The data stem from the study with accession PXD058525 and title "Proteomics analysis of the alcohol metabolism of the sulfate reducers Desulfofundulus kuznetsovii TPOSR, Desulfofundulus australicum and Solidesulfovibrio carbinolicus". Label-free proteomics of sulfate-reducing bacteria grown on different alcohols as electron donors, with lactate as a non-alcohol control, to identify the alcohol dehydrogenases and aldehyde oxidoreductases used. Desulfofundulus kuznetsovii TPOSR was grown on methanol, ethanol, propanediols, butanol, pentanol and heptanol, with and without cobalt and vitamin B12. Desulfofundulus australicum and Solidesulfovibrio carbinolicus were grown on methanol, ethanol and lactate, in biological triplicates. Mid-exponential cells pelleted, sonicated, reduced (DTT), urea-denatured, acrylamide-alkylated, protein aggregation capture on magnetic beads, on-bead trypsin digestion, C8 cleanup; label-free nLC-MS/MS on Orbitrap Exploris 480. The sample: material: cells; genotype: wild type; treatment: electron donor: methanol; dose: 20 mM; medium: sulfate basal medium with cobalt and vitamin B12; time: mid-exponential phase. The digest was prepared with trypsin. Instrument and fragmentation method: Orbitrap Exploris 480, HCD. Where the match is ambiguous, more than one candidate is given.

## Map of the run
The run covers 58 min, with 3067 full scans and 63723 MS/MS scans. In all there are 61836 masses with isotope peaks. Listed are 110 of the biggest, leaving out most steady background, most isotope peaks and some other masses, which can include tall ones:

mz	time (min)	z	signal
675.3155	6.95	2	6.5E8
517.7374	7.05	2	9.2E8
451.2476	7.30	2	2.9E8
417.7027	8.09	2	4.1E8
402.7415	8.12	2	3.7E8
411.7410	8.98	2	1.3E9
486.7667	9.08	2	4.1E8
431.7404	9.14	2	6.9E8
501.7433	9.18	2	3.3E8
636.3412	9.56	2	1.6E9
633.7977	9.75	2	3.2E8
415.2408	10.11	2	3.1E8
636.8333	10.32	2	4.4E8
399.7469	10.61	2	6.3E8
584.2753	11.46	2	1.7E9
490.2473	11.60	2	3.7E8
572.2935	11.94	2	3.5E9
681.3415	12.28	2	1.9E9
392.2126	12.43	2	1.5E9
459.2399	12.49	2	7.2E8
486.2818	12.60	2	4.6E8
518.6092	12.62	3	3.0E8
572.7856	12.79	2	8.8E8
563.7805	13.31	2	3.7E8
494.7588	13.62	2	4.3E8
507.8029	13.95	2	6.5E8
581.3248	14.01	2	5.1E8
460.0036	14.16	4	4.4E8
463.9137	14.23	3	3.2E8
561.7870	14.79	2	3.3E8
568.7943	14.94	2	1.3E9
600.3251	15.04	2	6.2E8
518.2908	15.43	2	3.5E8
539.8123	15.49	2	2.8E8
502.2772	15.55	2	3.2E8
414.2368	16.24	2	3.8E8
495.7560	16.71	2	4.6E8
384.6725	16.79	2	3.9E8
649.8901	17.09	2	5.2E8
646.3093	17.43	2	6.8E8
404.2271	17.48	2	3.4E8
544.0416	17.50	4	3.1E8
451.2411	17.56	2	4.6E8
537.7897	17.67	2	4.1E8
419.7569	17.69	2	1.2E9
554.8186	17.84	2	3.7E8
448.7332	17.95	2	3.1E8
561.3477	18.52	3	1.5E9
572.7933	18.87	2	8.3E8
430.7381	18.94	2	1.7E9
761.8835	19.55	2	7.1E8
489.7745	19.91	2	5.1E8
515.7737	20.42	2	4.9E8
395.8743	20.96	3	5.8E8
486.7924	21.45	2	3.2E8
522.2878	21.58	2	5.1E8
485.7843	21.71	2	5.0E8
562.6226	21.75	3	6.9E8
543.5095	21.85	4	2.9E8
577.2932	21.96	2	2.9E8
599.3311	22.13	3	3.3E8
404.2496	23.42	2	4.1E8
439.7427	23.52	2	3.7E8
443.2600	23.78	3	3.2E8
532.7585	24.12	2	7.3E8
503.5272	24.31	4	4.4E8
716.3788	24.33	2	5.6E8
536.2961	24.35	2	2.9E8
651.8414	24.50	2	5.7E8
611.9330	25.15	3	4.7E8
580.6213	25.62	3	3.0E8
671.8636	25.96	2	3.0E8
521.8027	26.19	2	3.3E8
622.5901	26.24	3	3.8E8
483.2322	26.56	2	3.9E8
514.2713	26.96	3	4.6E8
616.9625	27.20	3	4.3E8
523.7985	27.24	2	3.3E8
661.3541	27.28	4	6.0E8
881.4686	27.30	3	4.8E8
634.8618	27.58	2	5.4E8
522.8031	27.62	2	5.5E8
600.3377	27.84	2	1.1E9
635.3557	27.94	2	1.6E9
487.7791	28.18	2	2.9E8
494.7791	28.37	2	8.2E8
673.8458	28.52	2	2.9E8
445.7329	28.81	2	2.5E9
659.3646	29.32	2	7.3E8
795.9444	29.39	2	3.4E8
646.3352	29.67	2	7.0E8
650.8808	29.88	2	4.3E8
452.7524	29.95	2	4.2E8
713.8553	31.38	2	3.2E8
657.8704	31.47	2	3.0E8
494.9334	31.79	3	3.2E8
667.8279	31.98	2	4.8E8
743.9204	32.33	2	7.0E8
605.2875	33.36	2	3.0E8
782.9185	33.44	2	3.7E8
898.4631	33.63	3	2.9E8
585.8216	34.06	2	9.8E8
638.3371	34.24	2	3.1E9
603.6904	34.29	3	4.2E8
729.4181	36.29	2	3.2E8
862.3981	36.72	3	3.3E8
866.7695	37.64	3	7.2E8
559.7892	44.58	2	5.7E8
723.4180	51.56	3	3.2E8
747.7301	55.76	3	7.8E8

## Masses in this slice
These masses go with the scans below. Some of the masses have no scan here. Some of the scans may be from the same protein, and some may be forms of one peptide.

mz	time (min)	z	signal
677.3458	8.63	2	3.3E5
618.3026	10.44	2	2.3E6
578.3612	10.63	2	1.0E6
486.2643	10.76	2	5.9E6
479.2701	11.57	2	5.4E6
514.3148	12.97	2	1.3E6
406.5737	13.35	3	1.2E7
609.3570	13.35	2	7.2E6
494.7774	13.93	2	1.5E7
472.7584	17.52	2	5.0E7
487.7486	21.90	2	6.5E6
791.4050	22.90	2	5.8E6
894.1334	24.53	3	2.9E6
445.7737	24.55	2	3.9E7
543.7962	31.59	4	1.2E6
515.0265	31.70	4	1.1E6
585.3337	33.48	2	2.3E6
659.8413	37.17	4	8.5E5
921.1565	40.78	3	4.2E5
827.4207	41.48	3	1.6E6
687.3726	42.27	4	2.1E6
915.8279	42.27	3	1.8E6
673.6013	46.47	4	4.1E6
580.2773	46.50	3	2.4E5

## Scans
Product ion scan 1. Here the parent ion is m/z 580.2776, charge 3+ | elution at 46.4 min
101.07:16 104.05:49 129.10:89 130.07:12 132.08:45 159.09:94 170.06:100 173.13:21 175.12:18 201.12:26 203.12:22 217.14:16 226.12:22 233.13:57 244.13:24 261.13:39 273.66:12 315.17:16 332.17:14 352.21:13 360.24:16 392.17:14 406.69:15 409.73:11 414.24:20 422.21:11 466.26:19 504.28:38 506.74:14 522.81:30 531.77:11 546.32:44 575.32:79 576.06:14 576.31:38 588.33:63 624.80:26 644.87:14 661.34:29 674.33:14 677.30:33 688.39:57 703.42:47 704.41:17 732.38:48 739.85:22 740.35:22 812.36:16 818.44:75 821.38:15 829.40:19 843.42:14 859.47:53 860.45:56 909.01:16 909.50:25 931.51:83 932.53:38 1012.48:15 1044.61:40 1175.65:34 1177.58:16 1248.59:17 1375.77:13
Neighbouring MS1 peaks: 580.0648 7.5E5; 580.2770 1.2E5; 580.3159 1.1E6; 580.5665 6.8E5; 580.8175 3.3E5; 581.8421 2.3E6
Proposed peptide: PYMVADMAQADWGRK
Chance of being right: 99%
Other candidates: -
Protein: Adenosylhomocysteinase (ahcY, A0A4P6HHK5, Solidesulfovibrio carbinolicus)
Matched peaks:
101.07 imm. Q
104.05 imm. M
129.10 y1-H2O
159.09 imm. W
233.13 a2
261.13 b2
273.66 y4^2
360.24 y3
392.17 b3
422.21 y7-NH3^2
531.77 y9^2
546.32 y4
624.80 y11^2
661.34 y5
674.33 y12^2
677.30 b6
732.38 y6
739.85 y13^2
740.35 y13^2 isotope
821.38 y14^2
843.42 y7-NH3
860.45 y7
1248.59 y11

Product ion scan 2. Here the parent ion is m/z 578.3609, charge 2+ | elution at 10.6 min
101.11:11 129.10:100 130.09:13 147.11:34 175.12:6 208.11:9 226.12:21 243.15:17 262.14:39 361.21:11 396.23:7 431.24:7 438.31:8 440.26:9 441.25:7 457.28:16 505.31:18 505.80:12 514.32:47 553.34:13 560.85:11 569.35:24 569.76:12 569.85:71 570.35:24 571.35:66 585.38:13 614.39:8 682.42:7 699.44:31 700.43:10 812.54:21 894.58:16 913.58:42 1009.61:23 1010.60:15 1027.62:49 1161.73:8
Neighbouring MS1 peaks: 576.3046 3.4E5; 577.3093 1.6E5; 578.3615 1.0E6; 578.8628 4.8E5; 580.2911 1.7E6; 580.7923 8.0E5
Proposed peptide: KNTIKPLVDK
Chance of being right: 99%
Other candidates: -
Protein: Adenosylhomocysteinase (ahcY, A0A4P6HHK5, Solidesulfovibrio carbinolicus)
Matched peaks:
101.11 a1
129.10 y1-H2O
130.09 y1-NH3
147.11 y1
226.12 b2-NH3
243.15 b2
262.14 y2
361.21 y3
440.26 b4-NH3
457.28 b4
505.31 b9^2
505.80 y9-NH3^2
514.32 y9^2
553.34 y5-H2O
569.35 parent-H2O^2
569.85 parent-NH3^2
571.35 y5
585.38 b5
699.44 y6
812.54 y7
894.58 b8
913.58 y8
1009.61 b9
1010.60 y9-NH3
1027.62 y9

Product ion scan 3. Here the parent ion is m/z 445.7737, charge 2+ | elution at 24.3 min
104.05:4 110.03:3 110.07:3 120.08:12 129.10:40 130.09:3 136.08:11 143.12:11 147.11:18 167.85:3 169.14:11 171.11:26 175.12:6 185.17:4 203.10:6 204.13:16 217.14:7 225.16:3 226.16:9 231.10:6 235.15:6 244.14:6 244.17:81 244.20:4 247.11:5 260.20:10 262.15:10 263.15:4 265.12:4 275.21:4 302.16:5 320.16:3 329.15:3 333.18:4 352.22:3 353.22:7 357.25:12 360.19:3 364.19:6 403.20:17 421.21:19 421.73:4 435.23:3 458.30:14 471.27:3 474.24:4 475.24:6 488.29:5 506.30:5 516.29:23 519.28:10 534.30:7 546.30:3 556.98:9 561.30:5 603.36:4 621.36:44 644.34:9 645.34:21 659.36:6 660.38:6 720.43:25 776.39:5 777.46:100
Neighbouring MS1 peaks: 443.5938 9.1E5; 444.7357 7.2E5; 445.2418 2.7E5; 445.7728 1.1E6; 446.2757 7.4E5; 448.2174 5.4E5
Proposed peptide: IGVYTLPK
Chance of being right: 99%
Other candidates: -
Protein: Adenosylhomocysteinase (ahcY, A0A4P6HHK5, Solidesulfovibrio carbinolicus)
Matched peaks:
129.10 y1-H2O
130.09 y1-NH3
136.08 imm. Y
143.12 a2
147.11 y1
171.11 b2
226.16 y2-H2O
244.17 y2
247.11 int(YT-H2O)
265.12 int(YT)
320.16 int(GVY)
357.25 y3
364.19 int(VYT)
421.21 int(GVYT)
458.30 y4
506.30 a5
516.29 b5-H2O
534.30 b5
603.36 y5-H2O
621.36 y5
720.43 y6
777.46 y7

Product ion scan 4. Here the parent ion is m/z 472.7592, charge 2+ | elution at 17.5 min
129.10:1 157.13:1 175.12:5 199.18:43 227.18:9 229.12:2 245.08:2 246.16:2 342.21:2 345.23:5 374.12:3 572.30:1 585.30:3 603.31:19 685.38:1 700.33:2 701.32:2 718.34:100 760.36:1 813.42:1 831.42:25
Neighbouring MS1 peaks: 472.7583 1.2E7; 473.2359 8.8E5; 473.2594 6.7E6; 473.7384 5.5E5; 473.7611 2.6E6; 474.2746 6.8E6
Proposed peptide: LLDEEVAR
Chance of being right: 99%
Other candidates: -
Protein: Adenosylhomocysteinase (ahcY, A0A4P6HHK5, Solidesulfovibrio carbinolicus)
Matched peaks:
175.12 y1
199.18 a2
227.18 b2
229.12 int(LD)
245.08 int(DE)
246.16 y2
342.21 b3
345.23 y3
374.12 int(DEE)
585.30 y5-H2O
603.31 y5
700.33 y6-H2O
701.32 y6-NH3
718.34 y6
813.42 y7-H2O
831.42 y7

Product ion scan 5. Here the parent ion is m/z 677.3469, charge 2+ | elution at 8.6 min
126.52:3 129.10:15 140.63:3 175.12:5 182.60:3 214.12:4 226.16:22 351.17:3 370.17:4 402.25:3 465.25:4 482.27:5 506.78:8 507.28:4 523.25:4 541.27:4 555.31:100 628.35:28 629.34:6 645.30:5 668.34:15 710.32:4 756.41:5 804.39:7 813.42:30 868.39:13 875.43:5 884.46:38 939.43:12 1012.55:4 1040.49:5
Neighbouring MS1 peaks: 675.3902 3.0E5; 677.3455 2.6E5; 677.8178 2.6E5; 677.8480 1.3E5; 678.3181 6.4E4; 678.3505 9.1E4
Proposed peptide: EDPKAGQPEQVR
Chance of being right: 99%
Other candidates: -
Protein: Tim44 domain-containing protein (C3Y92_04160, A0A4P6HMY5, Solidesulfovibrio carbinolicus)
Matched peaks:
175.12 y1
226.16 int(PK)
402.25 y3
482.27 int(PKAGQ)
506.78 y9^2
523.25 b5-H2O
541.27 b5
555.31 y10^2
628.35 y5
668.34 parent-H2O^2
756.41 y6
813.42 y7
884.46 y8
1012.55 y9

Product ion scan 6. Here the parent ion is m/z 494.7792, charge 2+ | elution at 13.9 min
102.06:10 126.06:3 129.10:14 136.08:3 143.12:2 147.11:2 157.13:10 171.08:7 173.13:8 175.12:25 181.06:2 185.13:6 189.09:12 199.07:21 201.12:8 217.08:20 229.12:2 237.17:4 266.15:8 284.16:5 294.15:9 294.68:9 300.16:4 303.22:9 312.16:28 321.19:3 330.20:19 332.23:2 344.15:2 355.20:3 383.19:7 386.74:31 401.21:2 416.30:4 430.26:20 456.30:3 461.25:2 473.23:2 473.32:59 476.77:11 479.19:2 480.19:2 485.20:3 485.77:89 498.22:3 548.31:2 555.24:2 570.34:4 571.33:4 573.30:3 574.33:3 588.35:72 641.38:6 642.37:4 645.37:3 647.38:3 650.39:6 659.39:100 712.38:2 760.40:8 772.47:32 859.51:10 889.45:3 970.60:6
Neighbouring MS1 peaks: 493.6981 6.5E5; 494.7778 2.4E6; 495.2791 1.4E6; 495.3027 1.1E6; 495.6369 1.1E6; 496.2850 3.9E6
Proposed peptide: ESLADGIKR
Chance of being right: 99%
Other candidates: -
Protein: Adenosylhomocysteinase (ahcY, A0A4P6HHK5, Solidesulfovibrio carbinolicus)
Matched peaks:
102.06 a1
157.13 int(LA-CO)
173.13 int(SL-CO)
175.12 y1
185.13 int(LA)
189.09 a2
199.07 b2-H2O
201.12 int(SL)
217.08 b2
237.17 y4^2
294.68 y5^2
300.16 int(LAD)
303.22 y2
312.16 b3-H2O
321.19 y6-H2O^2
383.19 b4-H2O
386.74 y7^2
401.21 b4
416.30 y3
430.26 y8^2
456.30 y4-NH3
473.32 y4
485.77 parent-H2O^2
498.22 b5-H2O
555.24 b6-H2O
570.34 y5-H2O
571.33 y5-NH3
588.35 y5
641.38 y6-H2O
642.37 y6-NH3
659.39 y6
772.47 y7
859.51 y8
Likely interfering peptide: VEDALNATR, 2+, precursor 494.76. Ions: b2 229.12, y4 461.25, y6 645.37, y7 760.40, y8 889.45

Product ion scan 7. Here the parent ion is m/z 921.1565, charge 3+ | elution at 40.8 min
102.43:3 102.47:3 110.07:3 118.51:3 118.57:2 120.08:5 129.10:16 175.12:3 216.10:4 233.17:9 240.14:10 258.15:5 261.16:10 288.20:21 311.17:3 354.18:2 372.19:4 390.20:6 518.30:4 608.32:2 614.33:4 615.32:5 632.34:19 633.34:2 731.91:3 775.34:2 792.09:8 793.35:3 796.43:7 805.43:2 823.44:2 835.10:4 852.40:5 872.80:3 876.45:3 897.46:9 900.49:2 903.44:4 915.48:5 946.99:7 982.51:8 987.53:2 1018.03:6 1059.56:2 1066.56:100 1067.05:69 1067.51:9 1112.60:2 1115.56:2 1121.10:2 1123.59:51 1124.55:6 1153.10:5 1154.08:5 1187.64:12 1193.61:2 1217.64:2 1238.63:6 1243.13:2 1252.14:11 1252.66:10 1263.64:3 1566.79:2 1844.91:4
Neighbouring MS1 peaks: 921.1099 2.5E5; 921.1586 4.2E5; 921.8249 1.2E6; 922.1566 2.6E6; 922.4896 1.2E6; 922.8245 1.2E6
Proposed peptide: NTIKPLVDKWTMASGNSILM[+15.9949]LAEGR
Chance of being right: 90%
Other candidates: -
Protein: Adenosylhomocysteinase (ahcY, A0A4P6HHK5, Solidesulfovibrio carbinolicus)
Matched peaks:
175.12 y1
216.10 b2
311.17 b3-H2O
805.43 y7
900.49 y8-H2O
915.48 parent-NH3^3
987.53 y9-H2O
1121.10 y21-CH4SO^2
1153.10 y21^2
1263.64 y12
1566.79 y15

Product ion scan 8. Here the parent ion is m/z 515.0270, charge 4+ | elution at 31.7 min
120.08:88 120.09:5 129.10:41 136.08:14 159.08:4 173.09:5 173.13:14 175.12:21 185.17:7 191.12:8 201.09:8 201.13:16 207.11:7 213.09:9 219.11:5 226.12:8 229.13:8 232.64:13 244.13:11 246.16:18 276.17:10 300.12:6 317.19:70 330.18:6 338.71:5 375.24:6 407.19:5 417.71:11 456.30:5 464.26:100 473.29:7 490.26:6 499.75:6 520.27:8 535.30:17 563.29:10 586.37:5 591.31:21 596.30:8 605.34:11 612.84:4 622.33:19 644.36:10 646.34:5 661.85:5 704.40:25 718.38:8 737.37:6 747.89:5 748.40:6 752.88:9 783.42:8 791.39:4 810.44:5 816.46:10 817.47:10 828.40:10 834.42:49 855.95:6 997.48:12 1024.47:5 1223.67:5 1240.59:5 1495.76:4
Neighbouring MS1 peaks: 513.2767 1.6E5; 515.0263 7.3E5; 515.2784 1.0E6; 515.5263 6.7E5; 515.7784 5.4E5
Proposed peptide: LSFKEVIDKYPDSAFAAR
Chance of being right: 99%
Other candidates: -
Protein: Tol-pal system protein YbgF (ygbF, A0A4P6HKG7, Solidesulfovibrio carbinolicus)
Matched peaks:
120.08 imm. F
136.08 imm. Y
159.08 int(SA)
173.13 a2
175.12 y1
191.12 int(AF-CO)
201.13 b2
213.09 int(PD)
219.11 int(AF)
229.13 y2-NH3
232.64 y4^2
244.13 int(DK)
246.16 y2
276.17 int(FK)
300.12 int(PDS)
317.19 y3
330.18 b3-H2O
407.19 int(DKY)
417.71 y8^2
464.26 y4
535.30 y5
563.29 y10^2
605.34 b5
622.33 y6
704.40 b6
718.38 b12^2
737.37 y7
752.88 b13-H2O^2
791.39 y14^2
817.47 b7
834.42 y8
997.48 y9
1223.67 b10
1240.59 y11

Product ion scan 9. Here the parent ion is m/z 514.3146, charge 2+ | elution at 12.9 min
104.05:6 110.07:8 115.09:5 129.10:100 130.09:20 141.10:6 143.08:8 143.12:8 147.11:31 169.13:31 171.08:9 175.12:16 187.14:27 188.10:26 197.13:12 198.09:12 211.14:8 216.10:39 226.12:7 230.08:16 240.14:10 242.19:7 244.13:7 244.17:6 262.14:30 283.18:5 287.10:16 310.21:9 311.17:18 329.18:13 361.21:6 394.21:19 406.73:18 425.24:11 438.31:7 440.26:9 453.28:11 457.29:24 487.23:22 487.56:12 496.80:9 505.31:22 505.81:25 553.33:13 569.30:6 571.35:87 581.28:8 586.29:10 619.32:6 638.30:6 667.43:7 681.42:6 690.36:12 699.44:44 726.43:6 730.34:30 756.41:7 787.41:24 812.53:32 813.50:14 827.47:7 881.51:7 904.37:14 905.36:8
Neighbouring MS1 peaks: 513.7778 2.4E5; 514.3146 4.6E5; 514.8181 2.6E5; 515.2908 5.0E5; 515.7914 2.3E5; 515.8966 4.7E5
Compared with scan 2, this peptide measures about 128.09 Da lighter. Shared peaks include scan 2's y1, y2, y3, y5, y6 and y7. Shifted by that mass: scan 2's b4 to 329.18 (b3 here), b9 to 881.51 (b8 here).
Proposed peptide: NTIKPLVDK
Chance of being right: 99%
Other candidates: -
Protein: Adenosylhomocysteinase (ahcY, A0A4P6HHK5, Solidesulfovibrio carbinolicus)
Matched peaks:
129.10 y1-H2O
130.09 y1-NH3
147.11 y1
188.10 a2
198.09 b2-H2O
211.14 int(PL)
216.10 b2
242.19 int(IK)
244.13 y2-H2O
262.14 y2
310.21 int(PLV)
311.17 b3-H2O
329.18 b3
361.21 y3
425.24 int(PLVD)
438.31 int(KPLV)
457.29 y8^2
505.31 parent-H2O^2
505.81 parent-NH3^2
553.33 y5-H2O
571.35 y5
699.44 y6
812.53 y7
881.51 b8

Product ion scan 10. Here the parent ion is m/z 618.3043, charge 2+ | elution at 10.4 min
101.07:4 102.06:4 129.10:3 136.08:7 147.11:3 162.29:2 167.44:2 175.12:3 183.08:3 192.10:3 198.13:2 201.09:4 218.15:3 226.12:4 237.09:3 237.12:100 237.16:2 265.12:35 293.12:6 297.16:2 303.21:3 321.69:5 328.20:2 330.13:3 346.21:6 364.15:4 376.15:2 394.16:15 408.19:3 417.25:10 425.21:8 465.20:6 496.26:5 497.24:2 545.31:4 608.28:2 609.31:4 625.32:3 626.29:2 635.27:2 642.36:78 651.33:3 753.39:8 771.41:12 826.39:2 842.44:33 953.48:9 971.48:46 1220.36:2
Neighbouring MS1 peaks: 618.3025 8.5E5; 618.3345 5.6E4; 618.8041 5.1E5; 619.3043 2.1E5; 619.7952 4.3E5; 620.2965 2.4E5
Proposed peptide: TYEAEPQAQAK
Chance of being right: 99%
Other candidates: -
Protein: Tim44 domain-containing protein (C3Y92_04160, A0A4P6HMY5, Solidesulfovibrio carbinolicus)
Matched peaks:
101.07 imm. Q
102.06 imm. E
129.10 y1-H2O
136.08 imm. Y
147.11 y1
183.08 int(EA-H2O)
198.13 int(PQ-CO)
201.09 int(EA)
218.15 y2
226.12 int(PQ)
237.12 a2
265.12 b2
293.12 int(YE)
297.16 int(PQA)
321.69 y6^2
328.20 y3-H2O
330.13 int(EAE)
346.21 y3
364.15 int(YEA)
376.15 b3-H2O
394.16 b3
417.25 y4
425.21 int(PQAQ)
465.20 b4
496.26 int(PQAQA)
545.31 y5
609.31 parent-H2O^2
642.36 y6
753.39 y7-H2O
771.41 y7
842.44 y8
953.48 y9-H2O
971.48 y9

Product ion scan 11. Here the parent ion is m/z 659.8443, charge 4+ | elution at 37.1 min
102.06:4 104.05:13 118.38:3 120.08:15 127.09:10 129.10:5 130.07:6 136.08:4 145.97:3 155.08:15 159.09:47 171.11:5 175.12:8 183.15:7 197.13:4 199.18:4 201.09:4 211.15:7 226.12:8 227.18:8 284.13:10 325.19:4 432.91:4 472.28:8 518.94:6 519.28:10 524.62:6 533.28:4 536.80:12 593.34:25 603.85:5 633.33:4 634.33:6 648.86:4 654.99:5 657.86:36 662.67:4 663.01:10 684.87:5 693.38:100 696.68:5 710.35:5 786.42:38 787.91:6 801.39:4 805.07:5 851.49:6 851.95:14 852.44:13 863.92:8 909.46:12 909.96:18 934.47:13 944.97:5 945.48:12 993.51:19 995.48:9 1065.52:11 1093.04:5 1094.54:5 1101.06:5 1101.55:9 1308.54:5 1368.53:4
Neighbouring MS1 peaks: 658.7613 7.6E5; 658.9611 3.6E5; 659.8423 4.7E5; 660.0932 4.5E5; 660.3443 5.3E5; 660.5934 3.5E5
Proposed peptide: GPAPLNTPADMWAELENAKGEIRR
Chance of being right: 99%
Other candidates: -
Protein: Tol-pal system protein YbgF (ygbF, A0A4P6HKG7, Solidesulfovibrio carbinolicus)
Matched peaks:
102.06 imm. E
104.05 imm. M
127.09 a2
155.08 b2
159.09 imm. W
175.12 y1
183.15 int(PL-CO)
201.09 int(AE)
211.15 int(PL)
226.12 b3
284.13 int(PAD)
472.28 y8^2
524.62 y13^3
533.28 b6-NH3
536.80 y9^2
593.34 y10^2
633.33 b7-H2O
634.33 b7-NH3
648.86 y11-H2O^2
657.86 y11^2
662.67 y17^3
684.87 y12-NH3^2
693.38 y12^2
786.42 y13^2
851.95 y14^2
909.46 y15^2
909.96 y15^2 isotope
934.47 b10
944.97 y16^2
993.51 y17^2
995.48 b19-NH3^2
1065.52 b11
1101.06 y19^2

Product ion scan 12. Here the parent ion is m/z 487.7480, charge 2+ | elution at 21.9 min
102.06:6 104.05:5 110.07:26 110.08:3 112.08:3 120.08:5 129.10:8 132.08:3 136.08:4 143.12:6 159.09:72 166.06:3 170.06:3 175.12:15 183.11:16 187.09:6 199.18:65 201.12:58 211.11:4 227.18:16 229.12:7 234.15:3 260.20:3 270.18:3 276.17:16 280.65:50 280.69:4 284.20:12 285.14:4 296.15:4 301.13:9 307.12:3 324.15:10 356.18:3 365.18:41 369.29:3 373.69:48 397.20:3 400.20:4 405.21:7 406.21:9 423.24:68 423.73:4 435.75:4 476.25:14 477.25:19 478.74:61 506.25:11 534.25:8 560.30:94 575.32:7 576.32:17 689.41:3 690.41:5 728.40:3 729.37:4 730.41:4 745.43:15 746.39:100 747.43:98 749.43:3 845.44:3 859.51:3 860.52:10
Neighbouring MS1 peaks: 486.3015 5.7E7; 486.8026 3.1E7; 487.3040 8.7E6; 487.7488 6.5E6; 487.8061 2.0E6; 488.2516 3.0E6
Proposed peptide: EVWHFTR
Chance of being right: 99%
Other candidates: -
Protein: Tim44 domain-containing protein (C3Y92_04160, A0A4P6HMY5, Solidesulfovibrio carbinolicus)
Matched peaks:
102.06 a1
110.07 imm. H
120.08 imm. F
159.09 imm. W
175.12 y1
201.12 a2
211.11 b2-H2O
229.12 b2
276.17 y2
280.65 y4^2
285.14 int(HF)
296.15 int(WH-CO)
324.15 int(WH)
365.18 y5-NH3^2
373.69 y5^2
406.21 y3-NH3
423.24 y3
478.74 parent-H2O^2
534.25 b4-H2O
560.30 y4
Likely interfering peptide: LIGLVAGNSK, 2+, precursor 486.30. Ions: b2 227.18, b3 284.20, y4 405.21, y5 476.25, y6 575.32

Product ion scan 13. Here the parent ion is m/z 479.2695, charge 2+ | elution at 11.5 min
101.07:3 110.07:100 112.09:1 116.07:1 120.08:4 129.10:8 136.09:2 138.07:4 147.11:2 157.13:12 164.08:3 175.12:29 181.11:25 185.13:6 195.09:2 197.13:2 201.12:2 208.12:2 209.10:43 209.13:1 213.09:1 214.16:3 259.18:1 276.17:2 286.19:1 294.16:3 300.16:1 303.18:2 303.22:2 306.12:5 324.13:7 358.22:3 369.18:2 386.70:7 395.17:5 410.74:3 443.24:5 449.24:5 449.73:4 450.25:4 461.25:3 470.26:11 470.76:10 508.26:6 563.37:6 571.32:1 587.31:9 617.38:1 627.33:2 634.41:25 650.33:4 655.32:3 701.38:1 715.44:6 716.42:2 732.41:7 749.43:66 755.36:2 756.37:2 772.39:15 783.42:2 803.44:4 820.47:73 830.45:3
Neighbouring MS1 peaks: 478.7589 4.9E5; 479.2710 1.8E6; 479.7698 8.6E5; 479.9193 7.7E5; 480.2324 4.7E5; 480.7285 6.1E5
Proposed peptide: HADALFKR
Chance of being right: 99%
Other candidates: -
Protein: Tol-pal system protein YbgF (ygbF, A0A4P6HKG7, Solidesulfovibrio carbinolicus)
Matched peaks:
110.07 imm. H
112.09 imm. R-NH3
120.08 imm. F
157.13 int(AL-CO)
175.12 y1
181.11 a2
185.13 int(AL)
209.10 b2
276.17 int(FK)
286.19 y2-NH3
300.16 int(DAL)
303.22 y2
306.12 b3-H2O
324.13 b3
395.17 b4
410.74 y7^2
470.26 parent-H2O^2
470.76 parent-NH3^2
508.26 b5
563.37 y4
617.38 y5-NH3
634.41 y5
655.32 b6
732.41 y6-NH3
749.43 y6
783.42 b7
803.44 y7-NH3
820.47 y7

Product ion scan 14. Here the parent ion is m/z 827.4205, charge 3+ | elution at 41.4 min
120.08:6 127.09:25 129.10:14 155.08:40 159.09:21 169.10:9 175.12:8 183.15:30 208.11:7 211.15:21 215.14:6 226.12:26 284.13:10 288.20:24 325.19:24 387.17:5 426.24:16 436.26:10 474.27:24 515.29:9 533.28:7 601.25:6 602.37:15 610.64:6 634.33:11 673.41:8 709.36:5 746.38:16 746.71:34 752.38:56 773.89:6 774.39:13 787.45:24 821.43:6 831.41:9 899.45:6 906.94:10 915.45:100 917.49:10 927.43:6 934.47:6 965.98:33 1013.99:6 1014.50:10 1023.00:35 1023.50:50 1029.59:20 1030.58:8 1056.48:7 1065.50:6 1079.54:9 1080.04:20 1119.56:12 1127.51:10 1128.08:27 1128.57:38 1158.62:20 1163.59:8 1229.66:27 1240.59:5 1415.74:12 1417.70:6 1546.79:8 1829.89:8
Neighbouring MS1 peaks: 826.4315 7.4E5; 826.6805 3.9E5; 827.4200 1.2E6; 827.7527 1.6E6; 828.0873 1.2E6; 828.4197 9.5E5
Relative to scan 11, this peptide measures about 156.11 Da lighter. Recurring here: scan 11's b2, b3, b10 and y1. Moved by the same mass, divided by the ion's charge: that scan's y10^2 to 515.29 (y9^2 here), y14^2 to 773.89 (y13^2 here), y15^2 to 831.41 (y14^2 here), y17^2 to 915.45 (y16^2 here), y19^2 to 1023.00 (y18^2 here).
Proposed peptide: GPAPLNTPADMWAELENAKGEIR
Chance of being right: 99%
Other candidates: -
Protein: Tol-pal system protein YbgF (ygbF, A0A4P6HKG7, Solidesulfovibrio carbinolicus)
Matched peaks:
127.09 a2
155.08 b2
159.09 imm. W
169.10 int(PA)
175.12 y1
183.15 int(PL-CO)
208.11 b3-H2O
211.15 int(PL)
226.12 b3
284.13 int(PAD)
288.20 y2
325.19 int(PLN)
387.17 int(WAE)
426.24 int(PLNT)
436.26 b5
474.27 y4
515.29 y9^2
533.28 b6-NH3
601.25 int(PADMW)
602.37 y5
634.33 b7-NH3
673.41 y6
752.38 y20^3
773.89 y13^2
787.45 y7
831.41 y14^2
906.94 y16-NH3^2
915.45 y16^2
934.47 b10
965.98 y17^2
1013.99 y18-H2O^2
1014.50 y18-NH3^2
1023.00 y18^2
1023.50 b20-H2O^2
1029.59 y9
1079.54 y19^2
1080.04 y19^2 isotope
1119.56 y20-NH3^2
1128.08 y20^2
1158.62 y10
1163.59 y21^2
1229.66 y11
1415.74 y12
1546.79 y13
1829.89 y16

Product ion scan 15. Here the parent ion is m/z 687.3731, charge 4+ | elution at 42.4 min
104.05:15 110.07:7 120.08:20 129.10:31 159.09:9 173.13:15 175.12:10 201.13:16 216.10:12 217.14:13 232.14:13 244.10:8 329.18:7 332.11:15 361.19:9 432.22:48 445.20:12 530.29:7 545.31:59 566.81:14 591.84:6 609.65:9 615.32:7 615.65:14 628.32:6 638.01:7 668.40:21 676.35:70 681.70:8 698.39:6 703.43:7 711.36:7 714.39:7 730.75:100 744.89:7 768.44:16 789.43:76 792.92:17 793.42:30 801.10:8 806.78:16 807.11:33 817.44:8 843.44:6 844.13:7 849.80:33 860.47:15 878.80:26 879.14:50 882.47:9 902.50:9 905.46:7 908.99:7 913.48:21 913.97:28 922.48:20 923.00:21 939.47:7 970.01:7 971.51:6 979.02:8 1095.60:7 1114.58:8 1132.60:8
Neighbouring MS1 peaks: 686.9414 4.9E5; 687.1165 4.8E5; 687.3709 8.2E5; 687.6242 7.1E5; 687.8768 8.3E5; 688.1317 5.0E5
Proposed peptide: NTIKPLVDKWTMASGNSILMLAEGR selected as M+1
Chance of being right: 99%
Other candidates: -
Protein: Adenosylhomocysteinase (ahcY, A0A4P6HHK5, Solidesulfovibrio carbinolicus)
Matched peaks:
104.05 imm. M
159.09 imm. W
173.13 int(SI-CO)
175.12 y1
201.13 int(SI)
216.10 b2
232.14 y2
329.18 b3
361.19 y3
432.22 y4
545.31 y5
615.32 b17^3
615.65 b17^3 isotope
676.35 y6
714.39 b12^2
789.43 y7
793.42 b14^2
844.13 y23^3
913.48 b17-H2O^2
913.97 b17-NH3^2
922.48 b17^2
970.01 b18-H2O^2
979.02 b18^2

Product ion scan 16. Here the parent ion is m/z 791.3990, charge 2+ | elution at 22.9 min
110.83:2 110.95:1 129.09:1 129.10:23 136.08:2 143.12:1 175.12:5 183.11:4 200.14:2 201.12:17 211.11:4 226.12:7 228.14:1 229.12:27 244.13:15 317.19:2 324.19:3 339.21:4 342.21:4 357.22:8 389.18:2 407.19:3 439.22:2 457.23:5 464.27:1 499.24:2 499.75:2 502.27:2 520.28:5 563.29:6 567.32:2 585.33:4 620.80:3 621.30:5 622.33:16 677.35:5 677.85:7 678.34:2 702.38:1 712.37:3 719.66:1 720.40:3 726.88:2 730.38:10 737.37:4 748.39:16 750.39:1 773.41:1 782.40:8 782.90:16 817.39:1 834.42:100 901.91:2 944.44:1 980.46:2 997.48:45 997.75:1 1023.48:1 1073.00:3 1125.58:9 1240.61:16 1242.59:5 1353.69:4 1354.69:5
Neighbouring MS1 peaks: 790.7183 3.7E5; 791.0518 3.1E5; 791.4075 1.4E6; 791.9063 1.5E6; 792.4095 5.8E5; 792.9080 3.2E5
Compared with scan 8, this peptide measures about 475.30 Da lighter. Recurring here: that scan's y3, y4, y6, y7, y8, y9, y10^2 and y11. Moved by the same mass: scan 8's b10 to 748.39 (b6 here).
Proposed peptide: EVIDKYPDSAFAAR
Chance of being right: 90%
Other candidates: -
Protein: Tol-pal system protein YbgF (ygbF, A0A4P6HKG7, Solidesulfovibrio carbinolicus)
Matched peaks:
136.08 imm. Y
175.12 y1
201.12 a2
211.11 b2-H2O
229.12 b2
244.13 int(DK)
317.19 y3
324.19 b3-H2O
342.21 b3
357.22 int(IDK)
407.19 int(DKY)
439.22 b4-H2O
457.23 b4
464.27 y4
499.24 y9^2
499.75 y9^2 isotope
520.28 int(IDKY)
563.29 y10^2
567.32 b5-H2O
585.33 b5
620.80 y11^2
622.33 y6
677.35 y12^2
677.85 y12^2 isotope
720.40 a6
726.88 y13^2
730.38 b6-H2O
737.37 y7
748.39 b6
782.40 parent-H2O^2
782.90 parent-NH3^2
817.39 y8-NH3
834.42 y8
980.46 y9-NH3
997.48 y9
1125.58 y10
1240.61 y11
1353.69 y12
1354.69 y12 isotope

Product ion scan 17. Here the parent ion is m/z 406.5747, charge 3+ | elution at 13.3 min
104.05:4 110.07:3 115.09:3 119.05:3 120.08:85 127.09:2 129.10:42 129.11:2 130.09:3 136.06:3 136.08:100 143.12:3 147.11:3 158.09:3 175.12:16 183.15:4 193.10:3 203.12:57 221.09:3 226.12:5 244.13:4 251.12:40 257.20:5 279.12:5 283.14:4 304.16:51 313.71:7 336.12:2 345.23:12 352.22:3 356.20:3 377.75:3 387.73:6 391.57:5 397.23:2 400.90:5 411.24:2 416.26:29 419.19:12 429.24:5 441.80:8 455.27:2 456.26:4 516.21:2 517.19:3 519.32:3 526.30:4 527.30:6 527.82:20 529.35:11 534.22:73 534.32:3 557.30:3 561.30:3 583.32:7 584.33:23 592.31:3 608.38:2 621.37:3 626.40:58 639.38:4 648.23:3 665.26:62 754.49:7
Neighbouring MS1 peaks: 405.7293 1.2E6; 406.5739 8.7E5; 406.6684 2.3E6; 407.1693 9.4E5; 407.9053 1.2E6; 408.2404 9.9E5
Proposed peptide: YGDKKPLAGLR
Chance of being right: 99%
Other candidates: -
Protein: Adenosylhomocysteinase (ahcY, A0A4P6HHK5, Solidesulfovibrio carbinolicus)
Matched peaks:
129.11 imm. R
136.08 imm. Y
158.09 y1-NH3
175.12 y1
193.10 a2
221.09 b2
313.71 y6^2
336.12 b3
345.23 y3
352.22 y10^3
377.75 y7^2
400.90 parent-NH3^3
416.26 y4
429.24 int(GDKK)
441.80 y8^2
519.32 y10-NH3^2
527.82 y10^2
529.35 y5
592.31 b5
626.40 y6
754.49 y7

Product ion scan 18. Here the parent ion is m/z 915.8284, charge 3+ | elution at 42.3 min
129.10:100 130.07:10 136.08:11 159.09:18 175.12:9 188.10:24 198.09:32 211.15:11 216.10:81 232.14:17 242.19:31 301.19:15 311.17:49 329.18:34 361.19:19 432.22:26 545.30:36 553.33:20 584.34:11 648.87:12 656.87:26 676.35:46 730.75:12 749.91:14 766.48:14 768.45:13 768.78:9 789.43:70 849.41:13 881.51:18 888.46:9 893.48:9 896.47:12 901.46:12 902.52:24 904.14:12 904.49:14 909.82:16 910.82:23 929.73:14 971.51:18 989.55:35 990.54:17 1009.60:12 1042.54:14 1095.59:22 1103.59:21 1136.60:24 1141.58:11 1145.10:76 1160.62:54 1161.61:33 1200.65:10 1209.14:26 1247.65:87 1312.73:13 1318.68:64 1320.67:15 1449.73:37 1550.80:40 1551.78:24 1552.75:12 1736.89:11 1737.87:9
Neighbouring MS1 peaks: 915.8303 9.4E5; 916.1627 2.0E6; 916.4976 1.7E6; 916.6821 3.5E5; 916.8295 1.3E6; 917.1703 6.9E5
Relative to scan 7, the neutral mass is about 15.98 Da lighter. Shared peaks include scan 7's b2 and y1. Moved by the same mass, divided by the ion's charge: scan 7's y7 to 789.43, y12 to 1247.65, y15 to 1550.80, y21^2 to 1145.10.
Proposed peptide: NTIKPLVDKWTMASGNSILMLAEGR
Chance of being right: 99%
Other candidates: -
Protein: Adenosylhomocysteinase (ahcY, A0A4P6HHK5, Solidesulfovibrio carbinolicus)
Matched peaks:
159.09 imm. W
175.12 y1
188.10 a2
198.09 b2-H2O
211.15 int(PL)
216.10 b2
232.14 y2
242.19 int(IK)
301.19 a3
311.17 b3-H2O
329.18 b3
361.19 y3
432.22 y4
545.30 y5
553.33 int(PLVDK)
648.87 b11^2
676.35 y6
749.91 b13^2
766.48 b7
789.43 y7
881.51 b8
902.52 y8
909.82 parent-H2O^3
989.55 y9
1009.60 b9
1103.59 y10
1136.60 y21-NH3^2
1145.10 y21^2
1160.62 y11
1200.65 y22-NH3^2
1209.14 y22^2
1247.65 y12
1318.68 y13
1449.73 y14
1550.80 y15
1736.89 y16

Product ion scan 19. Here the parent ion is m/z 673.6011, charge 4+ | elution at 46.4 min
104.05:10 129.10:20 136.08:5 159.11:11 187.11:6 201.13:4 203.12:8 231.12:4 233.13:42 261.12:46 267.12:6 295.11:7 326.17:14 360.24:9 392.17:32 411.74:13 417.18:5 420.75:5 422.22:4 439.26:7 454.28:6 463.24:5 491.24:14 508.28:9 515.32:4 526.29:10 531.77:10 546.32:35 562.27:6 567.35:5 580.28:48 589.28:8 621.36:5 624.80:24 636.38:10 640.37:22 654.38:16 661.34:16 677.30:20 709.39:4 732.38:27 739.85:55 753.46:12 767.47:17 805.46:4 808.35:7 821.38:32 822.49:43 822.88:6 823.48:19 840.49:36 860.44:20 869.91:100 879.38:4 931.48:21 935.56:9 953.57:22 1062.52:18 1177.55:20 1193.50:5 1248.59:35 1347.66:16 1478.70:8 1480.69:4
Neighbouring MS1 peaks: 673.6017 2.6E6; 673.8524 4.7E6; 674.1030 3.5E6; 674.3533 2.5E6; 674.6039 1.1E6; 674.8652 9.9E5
Relative to scan 1, the neutral mass is about 952.56 Da heavier. Recurring here: scan 1's y5, y6, y7, y9^2, y11, y11^2, y13^2 and y14^2.
Proposed peptide: SVKPLDLSLPYMVADMAQADWGRK
Chance of being right: 99%
Other candidates: -
Protein: Adenosylhomocysteinase (ahcY, A0A4P6HHK5, Solidesulfovibrio carbinolicus)
Matched peaks:
104.05 imm. M
129.10 y1-H2O
136.08 imm. Y
159.11 a2
187.11 b2
201.13 int(LS)
203.12 int(MV-CO)
231.12 int(MV)
233.13 int(PY-CO)
261.12 int(PY)
267.12 int(YM-CO)
295.11 int(YM)
326.17 int(PLD)
360.24 y3
392.17 int(PYM)
411.74 b8-H2O^2
417.18 int(MVAD)
420.75 b8^2
439.26 int(PLDL)
491.24 int(PYMV)
526.29 int(PLDLS)
531.77 y9^2
546.32 y4
562.27 int(PYMVA)
580.28 y15^3
589.28 y10^2
624.80 y11^2
640.37 b6
661.34 y5
677.30 int(PYMVAD)
732.38 y6
739.85 y13^2
753.46 b7
821.38 y14^2
840.49 b8
860.44 y7
869.91 y15^2
931.48 y8
935.56 b9-H2O
953.57 b9
1062.52 y9
1177.55 y10
1248.59 y11
1347.66 y12
1478.70 y13

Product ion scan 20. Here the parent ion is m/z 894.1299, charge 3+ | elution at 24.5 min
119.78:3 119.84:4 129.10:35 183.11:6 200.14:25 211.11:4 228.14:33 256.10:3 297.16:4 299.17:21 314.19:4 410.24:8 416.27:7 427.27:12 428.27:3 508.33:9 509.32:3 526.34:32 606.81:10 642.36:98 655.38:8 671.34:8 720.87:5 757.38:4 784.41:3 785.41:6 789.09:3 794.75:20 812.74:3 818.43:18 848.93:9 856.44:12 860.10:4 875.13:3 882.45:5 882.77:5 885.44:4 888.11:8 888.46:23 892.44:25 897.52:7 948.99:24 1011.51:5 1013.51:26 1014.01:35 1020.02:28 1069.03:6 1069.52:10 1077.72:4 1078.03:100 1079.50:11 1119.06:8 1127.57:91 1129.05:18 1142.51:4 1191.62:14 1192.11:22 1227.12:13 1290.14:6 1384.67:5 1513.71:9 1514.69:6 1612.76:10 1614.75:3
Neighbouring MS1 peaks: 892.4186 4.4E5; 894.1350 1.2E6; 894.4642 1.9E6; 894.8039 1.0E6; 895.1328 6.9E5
Proposed peptide: LNAKVEELSQQVEGNRQDPELAGR
Chance of being right: 99%
Other candidates: -
Protein: Tol-pal system protein YbgF (ygbF, A0A4P6HKG7, Solidesulfovibrio carbinolicus)
Matched peaks:
200.14 a2
211.11 b2-NH3
228.14 b2
299.17 b3
314.19 int(NAK)
410.24 b4-NH3
416.27 y4
427.27 b4
508.33 b5-H2O
526.34 b5
606.81 y11^2
642.36 y6
655.38 b6
671.34 y12^2
720.87 y13^2
757.38 y7
784.41 b7
794.75 y21^3
818.43 y22^3
848.93 y15^2
856.44 y23^3
885.44 y8
888.46 parent-NH3^3
892.44 y16^2
897.52 b8
948.99 y17^2
1011.51 b18-NH3^2
1013.51 y18^2
1014.01 y18^2 isotope
1020.02 b18^2
1069.03 y19-H2O^2
1069.52 y19-NH3^2
1078.03 y19^2
1119.06 y20-NH3^2
1127.57 y20^2
1191.62 y21^2
1192.11 y21^2 isotope
1227.12 y22^2

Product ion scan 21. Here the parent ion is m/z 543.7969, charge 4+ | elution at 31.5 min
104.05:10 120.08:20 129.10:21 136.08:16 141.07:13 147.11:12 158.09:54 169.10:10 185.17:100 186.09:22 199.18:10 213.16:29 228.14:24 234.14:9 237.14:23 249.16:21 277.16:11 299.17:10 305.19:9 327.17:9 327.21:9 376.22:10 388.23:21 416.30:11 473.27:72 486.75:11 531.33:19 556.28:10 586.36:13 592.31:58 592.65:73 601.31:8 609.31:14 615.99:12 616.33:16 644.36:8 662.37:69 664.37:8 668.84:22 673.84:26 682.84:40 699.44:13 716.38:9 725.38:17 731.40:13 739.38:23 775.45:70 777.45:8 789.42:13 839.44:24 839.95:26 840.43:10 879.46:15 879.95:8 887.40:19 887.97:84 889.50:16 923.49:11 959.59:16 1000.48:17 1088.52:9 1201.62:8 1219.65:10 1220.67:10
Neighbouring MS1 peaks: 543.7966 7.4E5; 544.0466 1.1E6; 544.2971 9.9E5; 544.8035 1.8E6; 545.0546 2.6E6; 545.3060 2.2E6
Proposed peptide: VLNAPTDNKEMAIIMDRIK
Chance of being right: 99%
Other candidates: -
Protein: Adenosylhomocysteinase (ahcY, A0A4P6HHK5, Solidesulfovibrio carbinolicus)
Matched peaks:
104.05 imm. M
129.10 y1-H2O
147.11 y1
158.09 int(NA-CO)
169.10 int(AP)
185.17 a2
186.09 int(NA)
213.16 b2
228.14 int(LN)
299.17 int(LNA)
327.21 b3
388.23 y6^2
416.30 y3
531.33 y4
556.28 int(PTDNK)
592.31 y15^3
592.65 y15^3 isotope
615.99 y16^3
616.33 y16^3 isotope
644.36 y5-H2O
662.37 y5
731.40 y12^2
775.45 y6
839.44 y14^2
839.95 y14^2 isotope
879.46 y15-NH3^2
887.97 y15^2
923.49 y16^2
959.59 y8
1219.65 y10

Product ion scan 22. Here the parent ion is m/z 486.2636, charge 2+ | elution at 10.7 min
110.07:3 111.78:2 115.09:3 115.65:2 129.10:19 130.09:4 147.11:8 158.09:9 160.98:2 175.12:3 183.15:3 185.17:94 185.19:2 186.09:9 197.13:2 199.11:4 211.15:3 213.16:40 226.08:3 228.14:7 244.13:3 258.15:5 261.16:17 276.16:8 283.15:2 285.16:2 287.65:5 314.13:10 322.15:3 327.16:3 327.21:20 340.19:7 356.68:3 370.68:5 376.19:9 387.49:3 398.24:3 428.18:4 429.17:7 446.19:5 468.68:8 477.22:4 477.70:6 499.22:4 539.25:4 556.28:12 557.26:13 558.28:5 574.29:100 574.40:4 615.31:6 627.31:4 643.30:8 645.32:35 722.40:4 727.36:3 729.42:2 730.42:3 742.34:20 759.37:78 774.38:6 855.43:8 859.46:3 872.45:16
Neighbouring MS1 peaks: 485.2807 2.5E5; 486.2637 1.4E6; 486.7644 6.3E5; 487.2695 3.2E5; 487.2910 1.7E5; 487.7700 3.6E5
Against scan 21, the neutral mass is about 1200.65 Da lighter. Shared peaks include that scan's b2, b3 and y1. Moved by the same mass, divided by the ion's charge: scan 21's y15^2 to 287.65 (y5^2 here).
Proposed peptide: VLNAPTDNK
Chance of being right: 99%
Other candidates: -
Protein: Adenosylhomocysteinase (ahcY, A0A4P6HHK5, Solidesulfovibrio carbinolicus)
Matched peaks:
129.10 y1-H2O
130.09 y1-NH3
147.11 y1
158.09 int(NA-CO)
185.17 a2
186.09 int(NA)
199.11 int(PT)
213.16 b2
228.14 int(LN)
244.13 y2-NH3
261.16 y2
287.65 y5^2
314.13 int(PTD)
327.21 b3
376.19 y3
398.24 b4
428.18 int(PTDN)
556.28 y5-H2O
557.26 y5-NH3
574.29 y5
627.31 y6-H2O
645.32 y6
742.34 y7-NH3
759.37 y7
855.43 y8-NH3
872.45 y8

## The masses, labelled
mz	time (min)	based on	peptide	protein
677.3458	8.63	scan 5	EDPKAGQPEQVR	Tim44 domain-containing protein (A0A4P6HMY5)
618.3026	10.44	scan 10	TYEAEPQAQAK	Tim44 domain-containing protein (A0A4P6HMY5)
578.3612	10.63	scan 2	KNTIKPLVDK	ahcY
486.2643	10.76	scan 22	VLNAPTDNK	ahcY
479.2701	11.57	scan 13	HADALFKR	ygbF
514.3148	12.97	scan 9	NTIKPLVDK	ahcY
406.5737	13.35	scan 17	YGDKKPLAGLR	ahcY
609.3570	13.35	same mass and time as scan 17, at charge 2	YGDKKPLAGLR	ahcY
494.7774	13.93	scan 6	ESLADGIKR	ahcY
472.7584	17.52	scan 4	LLDEEVAR	ahcY
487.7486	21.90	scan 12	EVWHFTR	Tim44 domain-containing protein (A0A4P6HMY5)
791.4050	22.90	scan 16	EVIDKYPDSAFAAR	ygbF
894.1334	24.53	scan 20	LNAKVEELSQQVEGNRQDPELAGR	ygbF
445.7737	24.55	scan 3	IGVYTLPK	ahcY
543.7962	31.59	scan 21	VLNAPTDNKEMAIIMDRIK	ahcY
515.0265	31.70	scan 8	LSFKEVIDKYPDSAFAAR	ygbF
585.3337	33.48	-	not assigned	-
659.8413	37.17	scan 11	GPAPLNTPADMWAELENAKGEIRR	ygbF
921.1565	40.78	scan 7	NTIKPLVDKWTMASGNSILM[+15.9949]LAEGR	ahcY
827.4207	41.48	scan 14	GPAPLNTPADMWAELENAKGEIR	ygbF
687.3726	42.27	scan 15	NTIKPLVDKWTMASGNSILMLAEGR selected as M+1	ahcY
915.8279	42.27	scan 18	NTIKPLVDKWTMASGNSILMLAEGR	ahcY
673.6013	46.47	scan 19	SVKPLDLSLPYMVADMAQADWGRK	ahcY
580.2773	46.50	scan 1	PYMVADMAQADWGRK	ahcY

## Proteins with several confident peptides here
- Scans 1, 2, 3, 4, 6, 7, 9, 15, 17, 18, 19, 21 and 22: 11 peptides of Adenosylhomocysteinase (ahcY, A0A4P6HHK5, Solidesulfovibrio carbinolicus). These scans cover residues 2-25, 44-54, 158-176, 240-248, 362-387 and 423-438 of its 474 residues.
- Scans 5, 10 and 12: 3 peptides of Tim44 domain-containing protein (C3Y92_04160, A0A4P6HMY5, Solidesulfovibrio carbinolicus). These scans cover residues 156-166 and 278-296 of its 315 residues.
- Scans 8, 11, 13, 14, 16 and 20: 6 peptides of Tol-pal system protein YbgF (ygbF, A0A4P6HKG7, Solidesulfovibrio carbinolicus). These scans cover residues 30-77, 276-283 and 298-315 of its 322 residues.